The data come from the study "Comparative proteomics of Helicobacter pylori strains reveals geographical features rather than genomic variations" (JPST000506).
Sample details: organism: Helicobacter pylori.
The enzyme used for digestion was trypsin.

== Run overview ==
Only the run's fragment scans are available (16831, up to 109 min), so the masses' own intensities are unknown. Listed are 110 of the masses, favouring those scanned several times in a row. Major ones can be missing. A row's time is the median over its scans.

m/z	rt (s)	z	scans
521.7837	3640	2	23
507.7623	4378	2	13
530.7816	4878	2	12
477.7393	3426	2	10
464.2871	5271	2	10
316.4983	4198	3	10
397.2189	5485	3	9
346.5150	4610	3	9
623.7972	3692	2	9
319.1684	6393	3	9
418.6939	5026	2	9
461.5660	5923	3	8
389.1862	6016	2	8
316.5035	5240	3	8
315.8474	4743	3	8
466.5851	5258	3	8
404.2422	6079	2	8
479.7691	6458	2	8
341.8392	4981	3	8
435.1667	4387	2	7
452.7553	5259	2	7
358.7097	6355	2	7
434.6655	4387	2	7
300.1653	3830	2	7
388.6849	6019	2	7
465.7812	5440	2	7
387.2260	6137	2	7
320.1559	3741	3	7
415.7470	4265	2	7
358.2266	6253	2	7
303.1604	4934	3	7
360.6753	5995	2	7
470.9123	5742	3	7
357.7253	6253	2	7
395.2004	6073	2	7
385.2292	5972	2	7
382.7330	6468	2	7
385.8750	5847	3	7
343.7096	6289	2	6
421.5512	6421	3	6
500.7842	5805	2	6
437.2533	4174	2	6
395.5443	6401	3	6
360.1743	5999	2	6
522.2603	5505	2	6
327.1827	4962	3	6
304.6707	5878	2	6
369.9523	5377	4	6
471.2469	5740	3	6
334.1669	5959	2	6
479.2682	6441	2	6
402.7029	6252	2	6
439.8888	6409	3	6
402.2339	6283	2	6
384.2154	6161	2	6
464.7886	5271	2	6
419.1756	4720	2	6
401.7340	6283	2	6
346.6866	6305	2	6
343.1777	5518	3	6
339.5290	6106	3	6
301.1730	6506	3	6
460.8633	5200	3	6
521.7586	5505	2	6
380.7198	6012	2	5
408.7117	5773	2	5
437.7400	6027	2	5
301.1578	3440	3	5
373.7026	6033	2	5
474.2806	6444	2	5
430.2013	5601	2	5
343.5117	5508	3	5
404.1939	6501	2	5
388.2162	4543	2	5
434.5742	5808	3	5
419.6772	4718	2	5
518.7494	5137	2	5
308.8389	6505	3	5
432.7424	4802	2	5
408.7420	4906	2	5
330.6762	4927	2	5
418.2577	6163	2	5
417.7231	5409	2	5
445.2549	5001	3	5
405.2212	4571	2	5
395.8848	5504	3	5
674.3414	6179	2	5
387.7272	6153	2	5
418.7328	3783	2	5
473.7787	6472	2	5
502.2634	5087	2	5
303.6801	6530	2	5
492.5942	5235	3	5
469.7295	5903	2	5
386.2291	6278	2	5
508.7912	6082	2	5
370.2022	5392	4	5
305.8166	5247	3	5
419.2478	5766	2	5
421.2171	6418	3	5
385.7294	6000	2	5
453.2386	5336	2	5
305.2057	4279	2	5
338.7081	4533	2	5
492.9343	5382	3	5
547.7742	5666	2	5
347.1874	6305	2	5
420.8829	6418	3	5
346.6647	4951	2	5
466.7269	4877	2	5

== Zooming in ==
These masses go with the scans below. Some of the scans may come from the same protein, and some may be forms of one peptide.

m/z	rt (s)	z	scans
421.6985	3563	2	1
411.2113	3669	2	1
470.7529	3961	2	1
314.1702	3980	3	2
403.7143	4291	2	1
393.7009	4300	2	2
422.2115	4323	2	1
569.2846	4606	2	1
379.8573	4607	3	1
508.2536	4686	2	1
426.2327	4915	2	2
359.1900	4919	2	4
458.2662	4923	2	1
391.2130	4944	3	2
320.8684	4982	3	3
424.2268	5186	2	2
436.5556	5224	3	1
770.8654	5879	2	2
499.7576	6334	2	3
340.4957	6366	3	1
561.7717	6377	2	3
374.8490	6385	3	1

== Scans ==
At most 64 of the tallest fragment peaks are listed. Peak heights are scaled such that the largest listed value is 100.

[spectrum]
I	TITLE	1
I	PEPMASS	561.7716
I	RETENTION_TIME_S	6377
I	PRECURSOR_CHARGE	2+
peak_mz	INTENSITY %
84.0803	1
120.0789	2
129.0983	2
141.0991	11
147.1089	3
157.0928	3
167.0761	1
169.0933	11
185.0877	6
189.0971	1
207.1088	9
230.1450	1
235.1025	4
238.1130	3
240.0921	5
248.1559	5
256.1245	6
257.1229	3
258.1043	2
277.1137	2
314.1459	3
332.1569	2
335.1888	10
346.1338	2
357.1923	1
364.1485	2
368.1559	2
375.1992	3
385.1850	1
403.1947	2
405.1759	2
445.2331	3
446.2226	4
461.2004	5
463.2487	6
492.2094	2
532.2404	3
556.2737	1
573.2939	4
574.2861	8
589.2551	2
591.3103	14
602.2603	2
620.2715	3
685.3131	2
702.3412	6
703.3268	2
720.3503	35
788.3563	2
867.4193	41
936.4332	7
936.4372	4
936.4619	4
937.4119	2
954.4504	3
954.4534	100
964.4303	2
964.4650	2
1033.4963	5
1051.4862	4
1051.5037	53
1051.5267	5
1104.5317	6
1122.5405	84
Ranking:
1) APSFEQQSTK [0.99]
From: ATP synthase subunit beta (atpD, P55988)
Fragment ions: 84.0803 [imm K-NH3], 120.0789 [imm F], 248.1559 [y2], 256.1245 [b3], 257.1229 [int. QQ], 332.1569 [int. PSF], 335.1888 [y3], 364.1485 [int. SFE], 375.1992 [a4], 385.1850 [b4-H2O], 403.1947 [b4], 405.1759 [int. FEQ], 445.2331 [y4-H2O], 446.2226 [y4-NH3], 461.2004 [int. PSFE], 463.2487 [y4], 492.2094 [int. SFEQ], 532.2404 [b5], 573.2939 [y5-H2O], 574.2861 [y5-NH3], 591.3103 [y5], 702.3412 [y6-H2O], 703.3268 [y6-NH3], 720.3503 [y6], 788.3563 [b7], 867.4193 [y7], 936.4372 [y8-H2O], 937.4119 [y8-NH3], 954.4534 [y8], 1033.4963 [y9-H2O], 1051.5037 [y9], 1122.5405 [p]

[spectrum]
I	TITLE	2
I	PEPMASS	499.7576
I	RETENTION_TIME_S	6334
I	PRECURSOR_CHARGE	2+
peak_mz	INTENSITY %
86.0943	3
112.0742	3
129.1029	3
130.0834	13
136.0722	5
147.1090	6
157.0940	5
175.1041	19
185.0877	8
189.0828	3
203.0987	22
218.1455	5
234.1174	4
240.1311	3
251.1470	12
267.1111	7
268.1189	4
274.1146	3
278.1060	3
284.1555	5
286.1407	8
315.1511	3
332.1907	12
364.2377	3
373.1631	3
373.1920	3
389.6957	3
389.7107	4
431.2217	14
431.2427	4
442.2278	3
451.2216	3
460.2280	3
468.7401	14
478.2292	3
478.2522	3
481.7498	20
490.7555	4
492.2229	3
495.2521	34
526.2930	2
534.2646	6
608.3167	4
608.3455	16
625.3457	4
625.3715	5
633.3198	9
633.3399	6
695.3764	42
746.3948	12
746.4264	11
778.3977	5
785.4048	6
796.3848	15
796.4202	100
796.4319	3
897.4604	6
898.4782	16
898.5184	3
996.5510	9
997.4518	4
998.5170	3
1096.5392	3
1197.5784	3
Ranking:
1) TTTSIYNAK [0.99]
From: Outer membrane protein (DD751_01525, A0A496H890)
Fragment ions: 86.0943 [imm L/I], 129.1029 [y1-H2O], 130.0834 [y1-NH3], 136.0722 [imm Y], 147.1090 [y1], 175.1041 [a2], 185.0877 [b2-H2O], 203.0987 [b2], 218.1455 [y2], 286.1407 [b3-H2O], 332.1907 [y3], 373.1631 [b4-H2O], 389.7107 [y7-H2O++], 478.2292 [y4-NH3], 490.7555 [p-H2O++], 495.2521 [y4], 608.3455 [y5], 695.3764 [y6], 778.3977 [y7-H2O], 796.4202 [y7], 897.4604 [y8]

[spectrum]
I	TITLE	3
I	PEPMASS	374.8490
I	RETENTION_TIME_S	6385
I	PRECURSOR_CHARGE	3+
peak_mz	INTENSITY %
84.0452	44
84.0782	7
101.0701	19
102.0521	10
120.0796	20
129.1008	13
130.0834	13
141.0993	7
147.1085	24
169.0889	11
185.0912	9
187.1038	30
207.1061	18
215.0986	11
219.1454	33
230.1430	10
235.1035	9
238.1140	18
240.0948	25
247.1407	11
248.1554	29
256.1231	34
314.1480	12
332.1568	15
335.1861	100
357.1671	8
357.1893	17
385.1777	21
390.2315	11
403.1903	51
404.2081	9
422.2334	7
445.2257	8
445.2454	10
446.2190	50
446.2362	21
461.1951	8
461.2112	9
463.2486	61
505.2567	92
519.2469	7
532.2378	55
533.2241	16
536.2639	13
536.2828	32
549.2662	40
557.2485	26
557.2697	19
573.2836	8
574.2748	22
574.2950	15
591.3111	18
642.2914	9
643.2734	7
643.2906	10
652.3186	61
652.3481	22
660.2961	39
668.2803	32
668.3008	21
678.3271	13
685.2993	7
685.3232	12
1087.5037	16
Same neutral mass as scan 1, at another charge and at about the same time. Recurring here: that scan's b4, b5, y3, y4 and y5.
Ranking:
1) APSFEQQSTK [0.90]
From: ATP synthase subunit beta (atpD, P55988)
Fragment ions: 84.0452 [imm E-H2O], 101.0701 [imm Q], 120.0796 [imm F], 129.1008 [y1-H2O], 238.1140 [b3-H2O], 314.1480 [int. PSF-H2O], 332.1568 [int. PSF], 335.1861 [y3], 403.1903 [b4], 445.2454 [y4-H2O], 446.2190 [y4-NH3], 463.2486 [y4], 532.2378 [b5], 574.2748 [y5-NH3], 591.3111 [y5], 642.2914 [b6-H2O], 643.2734 [b6-NH3], 660.2961 [b6]

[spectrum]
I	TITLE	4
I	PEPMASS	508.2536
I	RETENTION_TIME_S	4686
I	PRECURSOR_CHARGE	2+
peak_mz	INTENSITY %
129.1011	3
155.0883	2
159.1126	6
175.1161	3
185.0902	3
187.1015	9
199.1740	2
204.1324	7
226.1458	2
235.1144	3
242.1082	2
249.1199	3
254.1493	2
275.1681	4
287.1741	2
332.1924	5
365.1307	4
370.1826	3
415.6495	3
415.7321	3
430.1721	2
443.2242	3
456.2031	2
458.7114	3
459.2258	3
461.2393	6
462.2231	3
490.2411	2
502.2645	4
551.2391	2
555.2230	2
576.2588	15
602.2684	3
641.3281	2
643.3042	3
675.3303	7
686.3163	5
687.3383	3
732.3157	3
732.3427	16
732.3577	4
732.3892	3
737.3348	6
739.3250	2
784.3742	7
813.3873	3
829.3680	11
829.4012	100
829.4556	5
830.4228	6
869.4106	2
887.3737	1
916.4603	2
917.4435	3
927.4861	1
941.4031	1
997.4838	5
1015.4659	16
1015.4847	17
Ranking:
1) VSPGVDEGAK[Carbamidomethyl] [0.60]
2) VSPGVDE[Carbamidomethyl]GAK [0.10]
The site of the modification is ambiguous.
From: Aconitate hydratase B (acnB, P56418), if the peptide is right
Fragment ions (best match): 159.1126 [a2], 185.0902 [int. SP], 204.1324 [y1], 254.1493 [int. PGV], 275.1681 [y2], 332.1924 [y3], 443.2242 [y4-H2O], 461.2393 [y4], 576.2588 [y5], 675.3303 [y6], 732.3577 [y7], 829.4012 [y8]

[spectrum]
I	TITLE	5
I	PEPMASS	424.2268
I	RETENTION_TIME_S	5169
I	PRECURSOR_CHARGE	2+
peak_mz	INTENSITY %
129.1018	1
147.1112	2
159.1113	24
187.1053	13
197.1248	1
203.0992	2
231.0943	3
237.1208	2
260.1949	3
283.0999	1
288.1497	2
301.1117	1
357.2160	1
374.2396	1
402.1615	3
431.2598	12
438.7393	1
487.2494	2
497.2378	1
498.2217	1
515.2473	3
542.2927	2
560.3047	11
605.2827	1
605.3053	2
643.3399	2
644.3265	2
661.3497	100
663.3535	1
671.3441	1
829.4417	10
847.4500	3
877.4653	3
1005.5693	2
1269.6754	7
Ranking:
1) SVTEGNLK [0.99]
From: Chemotaxis protein (CV728_07105, A0A518YGP1)
Fragment ions: 129.1018 [y1-H2O], 147.1112 [y1], 159.1113 [a2], 187.1053 [b2], 231.0943 [int. TE], 260.1949 [y2], 283.0999 [int. EGN-H2O], 288.1497 [b3], 301.1117 [int. EGN], 357.2160 [y3-NH3], 374.2396 [y3], 402.1615 [int. TEGN], 431.2598 [y4], 542.2927 [y5-H2O], 560.3047 [y5], 643.3399 [y6-H2O], 644.3265 [y6-NH3], 661.3497 [y6], 847.4500 [p]

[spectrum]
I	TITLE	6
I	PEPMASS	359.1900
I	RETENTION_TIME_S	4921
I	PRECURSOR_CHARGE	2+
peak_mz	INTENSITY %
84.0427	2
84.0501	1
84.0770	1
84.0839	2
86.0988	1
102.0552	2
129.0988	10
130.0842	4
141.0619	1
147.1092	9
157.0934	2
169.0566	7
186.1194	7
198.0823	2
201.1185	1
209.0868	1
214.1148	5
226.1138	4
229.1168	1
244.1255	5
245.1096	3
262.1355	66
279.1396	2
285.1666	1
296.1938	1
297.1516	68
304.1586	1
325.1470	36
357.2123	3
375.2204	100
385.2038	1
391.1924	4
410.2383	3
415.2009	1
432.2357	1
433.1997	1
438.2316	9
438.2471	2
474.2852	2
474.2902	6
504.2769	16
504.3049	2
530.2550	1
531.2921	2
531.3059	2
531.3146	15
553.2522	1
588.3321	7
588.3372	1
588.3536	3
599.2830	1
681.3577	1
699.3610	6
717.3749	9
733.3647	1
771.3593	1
Ranking:
1) EGGVLDK [0.99]
From: ATP synthase subunit beta (atpD, P55988)
Fragment ions: 84.0427 [imm E-H2O], 86.0988 [imm L/I], 102.0552 [a1], 130.0842 [y1-NH3], 229.1168 [int. LD], 244.1255 [y2-H2O], 245.1096 [y2-NH3], 262.1355 [y2], 325.1470 [b4-H2O], 357.2123 [y3-H2O], 375.2204 [y3], 385.2038 [int. GVLD], 438.2316 [b5-H2O], 474.2902 [y4], 531.3146 [y5], 553.2522 [b6-H2O], 588.3372 [y6], 717.3749 [p]

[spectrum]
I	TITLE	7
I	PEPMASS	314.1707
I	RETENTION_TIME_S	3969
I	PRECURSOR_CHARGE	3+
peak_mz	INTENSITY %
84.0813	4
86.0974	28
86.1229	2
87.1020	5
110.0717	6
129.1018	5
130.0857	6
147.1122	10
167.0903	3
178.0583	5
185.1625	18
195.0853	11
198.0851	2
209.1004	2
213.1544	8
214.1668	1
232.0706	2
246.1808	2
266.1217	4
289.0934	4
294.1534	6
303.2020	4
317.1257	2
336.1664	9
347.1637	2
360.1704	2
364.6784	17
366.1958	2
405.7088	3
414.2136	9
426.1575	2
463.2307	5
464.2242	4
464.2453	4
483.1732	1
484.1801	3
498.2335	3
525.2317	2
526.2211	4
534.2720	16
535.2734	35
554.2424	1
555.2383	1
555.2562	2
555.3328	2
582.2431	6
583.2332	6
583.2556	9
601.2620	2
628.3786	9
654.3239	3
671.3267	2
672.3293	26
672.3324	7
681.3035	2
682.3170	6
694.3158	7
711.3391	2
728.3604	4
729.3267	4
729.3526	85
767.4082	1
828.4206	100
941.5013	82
Ranking:
1) IVGHAC[Carbamidomethyl]GVK [0.99]
From: Aconitate hydratase B (acnB, P56418)
Fragment ions: 84.0813 [imm K-NH3], 86.0974 [imm L/I], 87.1020 [imm L/I 13C], 110.0717 [imm H], 129.1018 [y1-H2O], 130.0857 [y1-NH3], 147.1122 [y1], 185.1625 [a2], 246.1808 [y2], 266.1217 [int. GHA], 289.0934 [int. AC[Carbamidomethyl]G], 294.1534 [int. VGH], 303.2020 [y3], 317.1257 [int. C[Carbamidomethyl]GV], 336.1664 [y6++], 364.6784 [y7++], 414.2136 [y8++], 426.1575 [int. GHAC[Carbamidomethyl]], 463.2307 [y4], 534.2720 [y5], 671.3267 [y6], 728.3604 [y7]

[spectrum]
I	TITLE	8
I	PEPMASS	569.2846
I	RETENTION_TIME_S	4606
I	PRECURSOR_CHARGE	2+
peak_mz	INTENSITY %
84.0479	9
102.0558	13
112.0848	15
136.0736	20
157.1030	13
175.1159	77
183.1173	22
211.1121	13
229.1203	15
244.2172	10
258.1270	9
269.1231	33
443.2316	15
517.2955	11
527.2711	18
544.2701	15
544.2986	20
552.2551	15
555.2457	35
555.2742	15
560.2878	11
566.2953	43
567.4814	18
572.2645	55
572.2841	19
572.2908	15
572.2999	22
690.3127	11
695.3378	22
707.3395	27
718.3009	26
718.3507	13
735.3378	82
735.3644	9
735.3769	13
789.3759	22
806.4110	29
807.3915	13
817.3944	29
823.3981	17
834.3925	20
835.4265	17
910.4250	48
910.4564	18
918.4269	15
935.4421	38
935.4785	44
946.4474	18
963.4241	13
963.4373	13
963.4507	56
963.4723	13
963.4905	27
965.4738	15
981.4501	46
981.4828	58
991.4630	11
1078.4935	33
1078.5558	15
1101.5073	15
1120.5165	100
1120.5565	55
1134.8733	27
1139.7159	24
Ranking:
1) RASQEYVER [0.99]
From: Outer inflammatory protein (oipA, A0A387K3I7)
Fragment ions: 102.0558 [imm E], 136.0736 [imm Y], 175.1159 [y1], 443.2316 [b4], 555.2457 [b5-NH3], 560.2878 [p-H2O++], 566.2953 [y4], 572.2841 [b5], 695.3378 [y5], 735.3378 [b6], 817.3944 [b7-NH3], 823.3981 [y6], 910.4250 [y7], 963.4507 [b8], 981.4501 [y8]

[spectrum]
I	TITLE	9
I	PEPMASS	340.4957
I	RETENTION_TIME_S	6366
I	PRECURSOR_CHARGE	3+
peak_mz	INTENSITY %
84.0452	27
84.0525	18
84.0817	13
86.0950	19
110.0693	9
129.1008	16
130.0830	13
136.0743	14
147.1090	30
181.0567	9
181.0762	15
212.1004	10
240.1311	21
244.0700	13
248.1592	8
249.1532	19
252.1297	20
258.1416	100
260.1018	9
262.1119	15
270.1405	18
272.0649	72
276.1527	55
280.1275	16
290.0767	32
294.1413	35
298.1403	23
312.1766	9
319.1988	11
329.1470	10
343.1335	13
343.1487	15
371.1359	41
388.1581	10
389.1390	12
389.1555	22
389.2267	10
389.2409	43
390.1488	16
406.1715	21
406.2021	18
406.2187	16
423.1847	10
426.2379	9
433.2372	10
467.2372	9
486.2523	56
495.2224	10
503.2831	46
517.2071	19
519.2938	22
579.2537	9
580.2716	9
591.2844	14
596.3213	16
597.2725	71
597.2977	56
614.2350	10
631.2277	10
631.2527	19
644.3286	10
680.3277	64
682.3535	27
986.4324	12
Ranking:
1) EC[Carbamidomethyl]VQNLEK [0.95]
From: Chemotaxis protein (CV728_07105, A0A518YGP1)
Fragment ions: 84.0452 [imm E-H2O], 84.0817 [imm K-NH3], 86.0950 [imm L/I], 129.1008 [y1-H2O], 258.1416 [y2-H2O], 276.1527 [y2], 290.0767 [b2], 371.1359 [b3-H2O], 389.1555 [b3], 389.2409 [y3], 486.2523 [y4-NH3], 503.2831 [y4], 517.2071 [b4], 631.2527 [b5]

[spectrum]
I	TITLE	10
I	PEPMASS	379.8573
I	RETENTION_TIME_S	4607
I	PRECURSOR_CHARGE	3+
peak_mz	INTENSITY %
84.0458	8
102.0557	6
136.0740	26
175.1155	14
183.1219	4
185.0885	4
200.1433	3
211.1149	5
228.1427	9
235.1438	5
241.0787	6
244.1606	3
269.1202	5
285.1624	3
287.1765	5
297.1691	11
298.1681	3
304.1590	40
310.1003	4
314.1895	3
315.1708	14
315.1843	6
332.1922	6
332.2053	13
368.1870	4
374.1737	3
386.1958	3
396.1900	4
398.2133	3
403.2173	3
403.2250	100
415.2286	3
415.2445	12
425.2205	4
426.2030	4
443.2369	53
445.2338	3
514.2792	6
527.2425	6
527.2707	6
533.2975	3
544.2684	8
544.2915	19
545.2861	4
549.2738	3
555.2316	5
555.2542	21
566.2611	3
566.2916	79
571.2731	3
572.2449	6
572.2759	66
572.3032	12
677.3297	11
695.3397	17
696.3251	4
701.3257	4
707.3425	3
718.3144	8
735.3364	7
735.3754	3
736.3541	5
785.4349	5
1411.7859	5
Same neutral mass as scan 8, in a different charge state and at about the same time. The peaks in common include scan 8's b4, b5, b6, y1, y4 and y5.
Ranking:
1) RASQEYVER [0.99]
From: Outer inflammatory protein (oipA, A0A387K3I7)
Fragment ions: 102.0557 [imm E], 136.0740 [imm Y], 175.1155 [y1], 211.1149 [b2-NH3], 228.1427 [b2], 287.1765 [a3], 297.1691 [b3-H2O], 304.1590 [y2], 315.1708 [b3], 386.1958 [y3-NH3], 403.2250 [y3], 425.2205 [b4-H2O], 426.2030 [b4-NH3], 443.2369 [b4], 549.2738 [y4-NH3], 555.2542 [b5-NH3], 566.2916 [y4], 572.2759 [b5], 677.3297 [y5-H2O], 695.3397 [y5], 707.3425 [a6], 718.3144 [b6-NH3], 735.3364 [b6]

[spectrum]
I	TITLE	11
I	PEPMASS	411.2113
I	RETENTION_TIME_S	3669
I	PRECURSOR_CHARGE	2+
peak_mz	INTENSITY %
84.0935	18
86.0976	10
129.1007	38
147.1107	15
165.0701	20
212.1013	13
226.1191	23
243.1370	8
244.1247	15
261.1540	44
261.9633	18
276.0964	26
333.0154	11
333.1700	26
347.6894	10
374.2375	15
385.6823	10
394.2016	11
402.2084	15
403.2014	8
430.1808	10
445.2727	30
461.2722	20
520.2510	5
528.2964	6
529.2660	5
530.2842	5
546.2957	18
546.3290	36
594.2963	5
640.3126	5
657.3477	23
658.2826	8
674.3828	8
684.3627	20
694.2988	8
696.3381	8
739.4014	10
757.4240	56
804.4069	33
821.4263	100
Ranking:
1) M[Oxidation]QTAINK [0.99]
From: Chemotaxis protein (CV728_07105, A0A518YGP1)
Fragment ions: 86.0976 [imm L/I], 129.1007 [y1-H2O], 147.1107 [y1], 212.1013 [b2-CH4SO], 244.1247 [y2-NH3], 261.1540 [y2], 276.0964 [b2], 374.2375 [y3], 402.2084 [p-H2O++], 430.1808 [b4-H2O], 445.2727 [y4], 546.3290 [y5], 657.3477 [y6-NH3], 658.2826 [b6-NH3], 674.3828 [y6]

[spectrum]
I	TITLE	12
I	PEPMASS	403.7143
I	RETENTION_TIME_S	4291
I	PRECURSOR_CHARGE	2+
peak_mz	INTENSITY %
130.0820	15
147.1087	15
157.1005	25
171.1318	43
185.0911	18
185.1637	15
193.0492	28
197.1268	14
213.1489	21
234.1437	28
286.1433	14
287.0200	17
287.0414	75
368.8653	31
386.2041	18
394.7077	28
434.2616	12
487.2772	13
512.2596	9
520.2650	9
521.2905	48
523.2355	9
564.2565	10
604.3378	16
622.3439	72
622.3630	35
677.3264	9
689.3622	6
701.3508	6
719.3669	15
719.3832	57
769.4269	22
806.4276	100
Ranking:
1) SPTSSLSK [0.99]
From: KpsF/GutQ family sugar-phosphate isomerase (HG562_07070, A0AAE7PK64)
Fragment ions: 185.0911 [b2], 234.1437 [y2], 286.1433 [b3], 394.7077 [p-H2O++], 434.2616 [y4], 521.2905 [y5], 604.3378 [y6-H2O], 622.3439 [y6], 719.3832 [y7]

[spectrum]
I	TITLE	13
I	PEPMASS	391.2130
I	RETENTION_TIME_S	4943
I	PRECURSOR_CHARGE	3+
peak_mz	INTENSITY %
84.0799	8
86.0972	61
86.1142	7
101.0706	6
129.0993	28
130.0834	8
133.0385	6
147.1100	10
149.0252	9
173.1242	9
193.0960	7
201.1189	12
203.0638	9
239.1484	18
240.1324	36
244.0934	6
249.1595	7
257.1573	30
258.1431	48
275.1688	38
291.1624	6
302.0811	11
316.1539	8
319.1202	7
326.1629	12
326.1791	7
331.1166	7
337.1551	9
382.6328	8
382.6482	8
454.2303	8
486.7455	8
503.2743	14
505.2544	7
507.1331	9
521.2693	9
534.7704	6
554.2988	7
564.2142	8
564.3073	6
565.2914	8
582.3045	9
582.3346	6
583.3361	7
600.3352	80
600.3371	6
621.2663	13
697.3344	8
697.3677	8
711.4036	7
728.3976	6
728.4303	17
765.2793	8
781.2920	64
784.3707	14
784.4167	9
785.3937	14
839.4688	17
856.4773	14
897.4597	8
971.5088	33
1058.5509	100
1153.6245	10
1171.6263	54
Ranking:
1) LSDQKPLDQK [0.50]
2) LSDQKPIDQK [0.50]
The I/L forms fit the peaks equally well.
From: Basal-body rod modification protein FlgD (BB468_05820, A0AB36S3J3)
Fragment ions (best match): 84.0799 [imm K-NH3], 86.0972 [imm L/I], 101.0706 [imm Q], 130.0834 [y1-NH3], 147.1100 [y1], 173.1242 [a2], 201.1189 [b2], 203.0638 [int. SD], 257.1573 [y2-H2O], 258.1431 [y2-NH3], 275.1688 [y2], 316.1539 [b3], 326.1791 [b6-H2O++], 503.2743 [y4], 521.2693 [y9-NH3++], 554.2988 [b5-H2O], 582.3346 [y5-H2O], 600.3352 [y5], 711.4036 [y6-NH3], 728.4303 [y6], 839.4688 [y7-NH3], 856.4773 [y7], 897.4597 [b8], 971.5088 [y8], 1058.5509 [y9], 1171.6263 [p]

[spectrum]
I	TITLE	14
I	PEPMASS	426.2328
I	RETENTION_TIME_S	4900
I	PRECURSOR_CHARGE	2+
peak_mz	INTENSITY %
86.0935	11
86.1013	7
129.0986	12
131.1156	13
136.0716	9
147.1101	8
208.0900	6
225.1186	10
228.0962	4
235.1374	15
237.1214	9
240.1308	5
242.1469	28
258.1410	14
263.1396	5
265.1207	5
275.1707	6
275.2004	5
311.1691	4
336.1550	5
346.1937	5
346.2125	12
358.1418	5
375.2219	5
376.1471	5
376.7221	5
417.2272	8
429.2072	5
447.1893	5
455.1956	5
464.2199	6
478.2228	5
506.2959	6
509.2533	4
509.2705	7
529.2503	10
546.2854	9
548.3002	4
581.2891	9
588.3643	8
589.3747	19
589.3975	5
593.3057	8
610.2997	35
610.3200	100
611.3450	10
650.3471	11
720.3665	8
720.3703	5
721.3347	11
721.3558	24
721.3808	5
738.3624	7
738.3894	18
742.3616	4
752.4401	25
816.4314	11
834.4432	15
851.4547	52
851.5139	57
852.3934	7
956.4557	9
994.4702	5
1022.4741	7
Ranking:
1) LQTYAQK [0.99]
From: Valine--tRNA ligase (valS, P56000)
Fragment ions: 86.0935 [imm L/I], 147.1101 [y1], 242.1469 [b2], 258.1410 [y2-NH3], 275.1707 [y2], 336.1550 [int. TYA], 346.2125 [y3], 417.2272 [p-H2O++], 509.2705 [y4], 610.3200 [y5], 720.3665 [y6-H2O], 721.3558 [y6-NH3], 738.3894 [y6], 851.4547 [p]

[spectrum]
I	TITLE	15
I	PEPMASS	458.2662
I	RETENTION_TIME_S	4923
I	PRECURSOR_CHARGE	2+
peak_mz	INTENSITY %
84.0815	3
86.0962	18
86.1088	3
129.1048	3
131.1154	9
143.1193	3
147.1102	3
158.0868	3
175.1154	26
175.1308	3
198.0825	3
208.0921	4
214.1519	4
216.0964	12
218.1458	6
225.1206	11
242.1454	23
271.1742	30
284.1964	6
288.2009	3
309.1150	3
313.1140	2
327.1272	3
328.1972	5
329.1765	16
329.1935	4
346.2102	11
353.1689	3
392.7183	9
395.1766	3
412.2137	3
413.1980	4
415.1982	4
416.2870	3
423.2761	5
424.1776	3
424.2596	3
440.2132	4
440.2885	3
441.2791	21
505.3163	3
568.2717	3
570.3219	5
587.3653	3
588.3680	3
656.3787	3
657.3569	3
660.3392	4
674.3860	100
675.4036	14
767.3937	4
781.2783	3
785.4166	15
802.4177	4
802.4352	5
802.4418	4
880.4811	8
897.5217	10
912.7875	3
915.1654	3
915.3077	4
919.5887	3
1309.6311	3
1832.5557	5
Ranking:
1) IQSQIQAK [0.45]
2) LQSQIQAK [0.45]
The I/L forms fit the peaks equally well.
From: Uncharacterized protein (C2R72_04240, A0A2T6VJT0)
Fragment ions (best match): 86.0962 [imm L/I], 147.1102 [y1], 214.1519 [a2], 216.0964 [int. QS], 218.1458 [y2], 225.1206 [b2-NH3], 242.1454 [b2], 328.1972 [y3-H2O], 329.1765 [b3], 346.2102 [y3], 392.7183 [y7-H2O++], 440.2132 [b4-NH3], 441.2791 [y4-H2O], 570.3219 [b5], 656.3787 [y6-H2O], 657.3569 [y6-NH3], 674.3860 [y6], 785.4166 [y7-NH3], 802.4418 [y7]

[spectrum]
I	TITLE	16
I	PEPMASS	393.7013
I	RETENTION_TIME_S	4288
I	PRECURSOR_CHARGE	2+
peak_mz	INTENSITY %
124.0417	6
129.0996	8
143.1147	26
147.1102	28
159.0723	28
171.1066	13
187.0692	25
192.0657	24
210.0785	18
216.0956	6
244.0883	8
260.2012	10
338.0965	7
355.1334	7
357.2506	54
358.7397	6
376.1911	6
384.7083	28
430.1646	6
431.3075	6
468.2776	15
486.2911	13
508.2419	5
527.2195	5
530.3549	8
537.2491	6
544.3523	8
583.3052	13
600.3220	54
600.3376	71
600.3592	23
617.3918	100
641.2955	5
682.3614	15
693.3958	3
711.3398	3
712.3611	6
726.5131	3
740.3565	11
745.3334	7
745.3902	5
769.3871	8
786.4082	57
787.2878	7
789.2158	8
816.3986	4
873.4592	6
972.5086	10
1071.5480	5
Ranking:
1) GENEPLK [0.99]
From: a variant or close relative of Acetyl-coenzyme A synthetase (acsA, O25686)
Fragment ions: 147.1102 [y1], 187.0692 [b2], 260.2012 [y2], 357.2506 [y3], 430.1646 [b4], 468.2776 [y4-H2O], 486.2911 [y4], 527.2195 [b5], 583.3052 [y5-NH3], 600.3376 [y5], 712.3611 [y6-NH3]

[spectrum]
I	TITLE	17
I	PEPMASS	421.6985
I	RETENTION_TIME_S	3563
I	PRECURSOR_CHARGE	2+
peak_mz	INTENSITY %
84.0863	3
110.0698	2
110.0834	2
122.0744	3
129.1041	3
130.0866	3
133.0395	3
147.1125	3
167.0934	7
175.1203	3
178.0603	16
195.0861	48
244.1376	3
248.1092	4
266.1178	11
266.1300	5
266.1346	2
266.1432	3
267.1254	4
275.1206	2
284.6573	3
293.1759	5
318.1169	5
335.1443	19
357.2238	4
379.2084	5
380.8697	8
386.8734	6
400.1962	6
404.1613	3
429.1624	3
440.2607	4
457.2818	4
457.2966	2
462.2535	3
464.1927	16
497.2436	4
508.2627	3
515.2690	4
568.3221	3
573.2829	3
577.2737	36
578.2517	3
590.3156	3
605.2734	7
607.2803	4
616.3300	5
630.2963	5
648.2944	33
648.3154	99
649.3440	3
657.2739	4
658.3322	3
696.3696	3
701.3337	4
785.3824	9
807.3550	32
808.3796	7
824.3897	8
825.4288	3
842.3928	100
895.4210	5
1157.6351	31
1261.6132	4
Ranking:
1) GHAIEC[Carbamidomethyl]R [0.99]
From: Biotin carboxylase (EGW01_02270, A0A3N5DD14)
Fragment ions: 110.0698 [imm H], 167.0934 [a2], 175.1203 [y1], 195.0861 [b2], 266.1300 [b3], 318.1169 [y2-NH3], 335.1443 [y2], 379.2084 [b4], 464.1927 [y3], 577.2737 [y4], 630.2963 [y5-H2O], 648.3154 [y5], 785.3824 [y6], 842.3928 [p]

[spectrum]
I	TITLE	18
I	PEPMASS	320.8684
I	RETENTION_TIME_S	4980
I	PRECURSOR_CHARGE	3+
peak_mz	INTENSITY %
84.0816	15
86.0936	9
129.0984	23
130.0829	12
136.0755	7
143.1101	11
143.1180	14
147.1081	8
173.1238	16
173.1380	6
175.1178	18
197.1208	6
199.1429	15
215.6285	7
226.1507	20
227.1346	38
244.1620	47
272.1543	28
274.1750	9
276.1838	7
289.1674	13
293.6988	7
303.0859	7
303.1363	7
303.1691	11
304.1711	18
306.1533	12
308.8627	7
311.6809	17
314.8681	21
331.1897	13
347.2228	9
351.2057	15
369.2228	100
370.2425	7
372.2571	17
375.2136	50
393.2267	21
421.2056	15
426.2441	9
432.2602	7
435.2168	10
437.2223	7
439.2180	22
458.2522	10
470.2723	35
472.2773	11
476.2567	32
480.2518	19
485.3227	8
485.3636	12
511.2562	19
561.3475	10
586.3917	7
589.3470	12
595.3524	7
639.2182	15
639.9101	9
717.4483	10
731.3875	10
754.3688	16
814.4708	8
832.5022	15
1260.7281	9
Ranking:
1) RFATLKPK [0.98]
From: KpsF/GutQ family sugar-phosphate isomerase (HG562_07070, A0AAE7PK64)
Fragment ions: 84.0816 [imm K-NH3], 86.0936 [imm L/I], 227.1346 [y2-NH3], 244.1620 [y2], 276.1838 [a2], 293.6988 [y5++], 304.1711 [b2], 314.8681 [p-H2O+++], 347.2228 [a3], 372.2571 [y3], 375.2136 [b3], 458.2522 [b4-H2O], 476.2567 [b4], 561.3475 [a5], 586.3917 [y5], 589.3470 [b5], 717.4483 [b6]

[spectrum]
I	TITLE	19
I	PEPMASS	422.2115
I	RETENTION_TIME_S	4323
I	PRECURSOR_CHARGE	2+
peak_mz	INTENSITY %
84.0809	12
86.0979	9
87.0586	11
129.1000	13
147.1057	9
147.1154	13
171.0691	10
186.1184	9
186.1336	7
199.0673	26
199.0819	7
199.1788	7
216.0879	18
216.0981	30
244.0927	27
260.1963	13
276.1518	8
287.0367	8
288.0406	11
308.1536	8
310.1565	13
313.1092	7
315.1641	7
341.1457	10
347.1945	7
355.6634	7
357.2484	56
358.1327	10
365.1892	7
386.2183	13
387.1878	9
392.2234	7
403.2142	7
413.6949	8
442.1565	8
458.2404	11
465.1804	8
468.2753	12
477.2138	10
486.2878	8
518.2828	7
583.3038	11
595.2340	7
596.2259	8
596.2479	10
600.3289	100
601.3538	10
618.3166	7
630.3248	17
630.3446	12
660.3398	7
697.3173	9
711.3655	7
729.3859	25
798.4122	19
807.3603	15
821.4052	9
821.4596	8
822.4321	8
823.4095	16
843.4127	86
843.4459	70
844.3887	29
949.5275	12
Relative to scan 16, this peptide measures about 57.02 Da heavier. Shared peaks include scan 16's y1, y2, y3, y4 and y5. Moved by the same mass: scan 16's b2 to 244.0927.
Ranking:
1) [Carbamidomethyl]-GENEPLK [0.85]
From: a variant or close relative of Acetyl-coenzyme A synthetase (acsA, O25686)
Fragment ions: 84.0809 [imm K-NH3], 86.0979 [imm L/I], 147.1154 [y1], 216.0981 [a2], 244.0927 [b2], 260.1963 [y2], 341.1457 [int. NEP], 357.2484 [y3], 358.1327 [b3], 365.1892 [y6++], 413.6949 [p-NH3++], 468.2753 [y4-H2O], 486.2878 [y4], 583.3038 [y5-NH3], 600.3289 [y5], 697.3173 [b6], 711.3655 [y6-H2O], 729.3859 [y6], 843.4127 [p]

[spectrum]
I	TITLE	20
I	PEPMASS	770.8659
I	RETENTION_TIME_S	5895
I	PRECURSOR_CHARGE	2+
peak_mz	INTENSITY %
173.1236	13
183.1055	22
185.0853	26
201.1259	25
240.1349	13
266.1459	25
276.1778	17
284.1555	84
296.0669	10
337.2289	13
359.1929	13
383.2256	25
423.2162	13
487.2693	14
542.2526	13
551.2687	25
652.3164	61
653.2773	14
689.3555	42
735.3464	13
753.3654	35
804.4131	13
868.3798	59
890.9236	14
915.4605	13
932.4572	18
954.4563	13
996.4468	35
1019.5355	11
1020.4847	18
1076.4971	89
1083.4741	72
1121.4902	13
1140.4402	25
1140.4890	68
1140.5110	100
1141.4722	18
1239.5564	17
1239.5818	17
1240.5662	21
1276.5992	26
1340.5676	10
Ranking:
1) VTTVGSQDTTGAM[Oxidation]TR [0.99]
From: Aconitate hydratase B (acnB, P56418)
Fragment ions: 201.1259 [b2], 284.1555 [b3-H2O], 359.1929 [int. TTVG], 383.2256 [b4-H2O], 542.2526 [y10++], 551.2687 [y5], 652.3164 [y6], 735.3464 [y7-H2O], 753.3654 [y7], 868.3798 [y8], 996.4468 [y9], 1076.4971 [y11-CH4SO], 1083.4741 [y10], 1140.4890 [y11], 1239.5564 [y12], 1240.5662 [y12 13C]

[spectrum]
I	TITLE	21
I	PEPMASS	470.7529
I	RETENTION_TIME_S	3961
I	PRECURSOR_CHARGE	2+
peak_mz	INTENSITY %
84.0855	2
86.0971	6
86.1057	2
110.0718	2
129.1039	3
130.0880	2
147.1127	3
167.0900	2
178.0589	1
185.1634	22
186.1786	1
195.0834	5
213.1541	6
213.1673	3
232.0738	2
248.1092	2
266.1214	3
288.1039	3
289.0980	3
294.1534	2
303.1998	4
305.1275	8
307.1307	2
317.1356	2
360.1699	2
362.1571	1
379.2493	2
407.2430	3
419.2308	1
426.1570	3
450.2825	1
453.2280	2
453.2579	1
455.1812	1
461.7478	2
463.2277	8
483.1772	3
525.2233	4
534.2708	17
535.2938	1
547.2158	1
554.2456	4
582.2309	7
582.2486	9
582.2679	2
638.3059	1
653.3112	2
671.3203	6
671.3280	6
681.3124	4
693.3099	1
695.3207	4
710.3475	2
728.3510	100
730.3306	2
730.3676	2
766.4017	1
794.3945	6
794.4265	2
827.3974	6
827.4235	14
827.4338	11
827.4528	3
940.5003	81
Same neutral mass as scan 7, at another charge and at about the same time. Recurring here: that scan's y1, y3, y4, y5, y6 and y7.
Ranking:
1) IVGHAC[Carbamidomethyl]GVK [0.99]
From: Aconitate hydratase B (acnB, P56418)
Fragment ions: 86.0971 [imm L/I], 110.0718 [imm H], 130.0880 [y1-NH3], 147.1127 [y1], 185.1634 [a2], 232.0738 [int. AC[Carbamidomethyl]], 289.0980 [int. AC[Carbamidomethyl]G], 294.1534 [int. VGH], 303.1998 [y3], 407.2430 [b4], 426.1570 [int. GHAC[Carbamidomethyl]], 461.7478 [p-H2O++], 463.2277 [y4], 534.2708 [y5], 638.3059 [b6], 671.3280 [y6], 695.3207 [b7], 728.3510 [y7], 766.4017 [a8], 794.3945 [b8], 827.4235 [y8], 940.5003 [p]

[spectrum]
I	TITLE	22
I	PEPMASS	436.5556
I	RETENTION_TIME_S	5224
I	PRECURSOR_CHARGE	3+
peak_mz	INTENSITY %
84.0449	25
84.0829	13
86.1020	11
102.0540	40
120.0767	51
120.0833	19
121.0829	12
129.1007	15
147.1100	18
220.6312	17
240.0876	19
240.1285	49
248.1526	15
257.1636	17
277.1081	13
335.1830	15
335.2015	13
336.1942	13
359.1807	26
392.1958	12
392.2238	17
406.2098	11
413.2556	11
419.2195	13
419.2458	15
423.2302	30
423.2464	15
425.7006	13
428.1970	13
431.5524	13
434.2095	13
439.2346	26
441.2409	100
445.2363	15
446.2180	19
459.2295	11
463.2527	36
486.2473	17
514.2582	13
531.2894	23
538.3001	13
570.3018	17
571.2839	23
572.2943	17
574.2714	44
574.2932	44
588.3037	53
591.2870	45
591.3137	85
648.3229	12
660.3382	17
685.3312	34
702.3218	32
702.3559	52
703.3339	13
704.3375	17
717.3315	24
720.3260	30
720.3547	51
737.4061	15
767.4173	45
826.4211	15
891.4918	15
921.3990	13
Compared with scan 1, this peptide measures about 185.12 Da heavier. The peaks in common include that scan's y4, y5 and y6. Moved by the same mass: that scan's b3 to 441.2409 (b4 here), b4 to 588.3037 (b5 here).
Ranking:
1) [Carbamidomethyl]-KAPSFEQQSTK [0.60]
2) K[Carbamidomethyl]APSFEQQSTK [0.10]
The site of the modification is ambiguous.
From: ATP synthase subunit beta (atpD, P55988), if the peptide is right
Fragment ions (best match): 84.0449 [imm E-H2O], 102.0540 [imm E], 120.0767 [b2-H2O++], 120.0833 [imm F], 129.1007 [y1-H2O], 147.1100 [y1], 257.1636 [b2], 359.1807 [b6++], 423.2302 [b4-H2O], 425.7006 [y7-NH3++], 434.2095 [y7++], 441.2409 [b4], 445.2363 [y4-H2O], 446.2180 [y4-NH3], 463.2527 [y4], 570.3018 [b5-H2O], 571.2839 [b5-NH3], 574.2932 [y5-NH3], 588.3037 [b5], 591.3137 [y5], 703.3339 [y6-NH3], 720.3547 [y6]

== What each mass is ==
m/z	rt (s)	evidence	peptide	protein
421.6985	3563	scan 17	GHAIEC[Carbamidomethyl]R	Biotin carboxylase (A0A3N5DD14)
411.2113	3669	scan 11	M[Oxidation]QTAINK	Chemotaxis protein (A0A518YGP1)
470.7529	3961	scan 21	IVGHAC[Carbamidomethyl]GVK	acnB
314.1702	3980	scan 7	IVGHAC[Carbamidomethyl]GVK	acnB
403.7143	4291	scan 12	SPTSSLSK	KpsF/GutQ family sugar-phosphate isomerase (A0AAE7PK64)
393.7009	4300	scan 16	GENEPLK	a variant or close relative of acsA
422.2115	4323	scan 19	[Carbamidomethyl]-GENEPLK	a variant or close relative of acsA
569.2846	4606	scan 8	RASQEYVER	oipA
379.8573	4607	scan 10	RASQEYVER	oipA
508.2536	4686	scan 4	VSPGVDEGAK[Carbamidomethyl] (uncertain)	acnB, if the peptide is right
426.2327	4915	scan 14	LQTYAQK	valS
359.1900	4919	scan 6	EGGVLDK	atpD
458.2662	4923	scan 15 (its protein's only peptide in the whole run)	IQSQIQAK (I or L uncertain)	Uncharacterized protein (A0A2T6VJT0) (rests on one peptide)
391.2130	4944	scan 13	LSDQKPLDQK (I or L uncertain)	Basal-body rod modification protein FlgD (A0AB36S3J3)
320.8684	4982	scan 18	RFATLKPK	KpsF/GutQ family sugar-phosphate isomerase (A0AAE7PK64)
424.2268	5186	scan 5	SVTEGNLK	Chemotaxis protein (A0A518YGP1)
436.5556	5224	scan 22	[Carbamidomethyl]-KAPSFEQQSTK (uncertain)	atpD, if the peptide is right
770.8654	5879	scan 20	VTTVGSQDTTGAM[Oxidation]TR	acnB
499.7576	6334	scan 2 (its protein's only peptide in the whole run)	TTTSIYNAK	Outer membrane protein (A0A496H890) (rests on one peptide)
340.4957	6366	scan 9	EC[Carbamidomethyl]VQNLEK	Chemotaxis protein (A0A518YGP1)
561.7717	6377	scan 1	APSFEQQSTK	atpD
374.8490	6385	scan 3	APSFEQQSTK	atpD

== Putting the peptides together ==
- Scans 1, 3 and 6: 2 peptides of ATP synthase subunit beta (atpD, P55988). These scans cover residues 119-128 and 201-207 of its 469 residues. Scan 22 may belong here too.
- Scans 5, 9 and 11: 3 peptides of Chemotaxis protein (CV728_07105, A0A518YGP1). These scans cover residues 368-374, 500-507 and 640-647 of its 675 residues.
- Scans 7, 20 and 21: 2 peptides of Aconitate hydratase B (acnB, P56418). These scans cover residues 379-387 and 399-413 of its 852 residues. Scan 4 may belong here too.
- Scans 12 and 18: 2 peptides of KpsF/GutQ family sugar-phosphate isomerase (HG562_07070, A0AAE7PK64). These scans cover residues 132-139 and 273-280 of its 329 residues.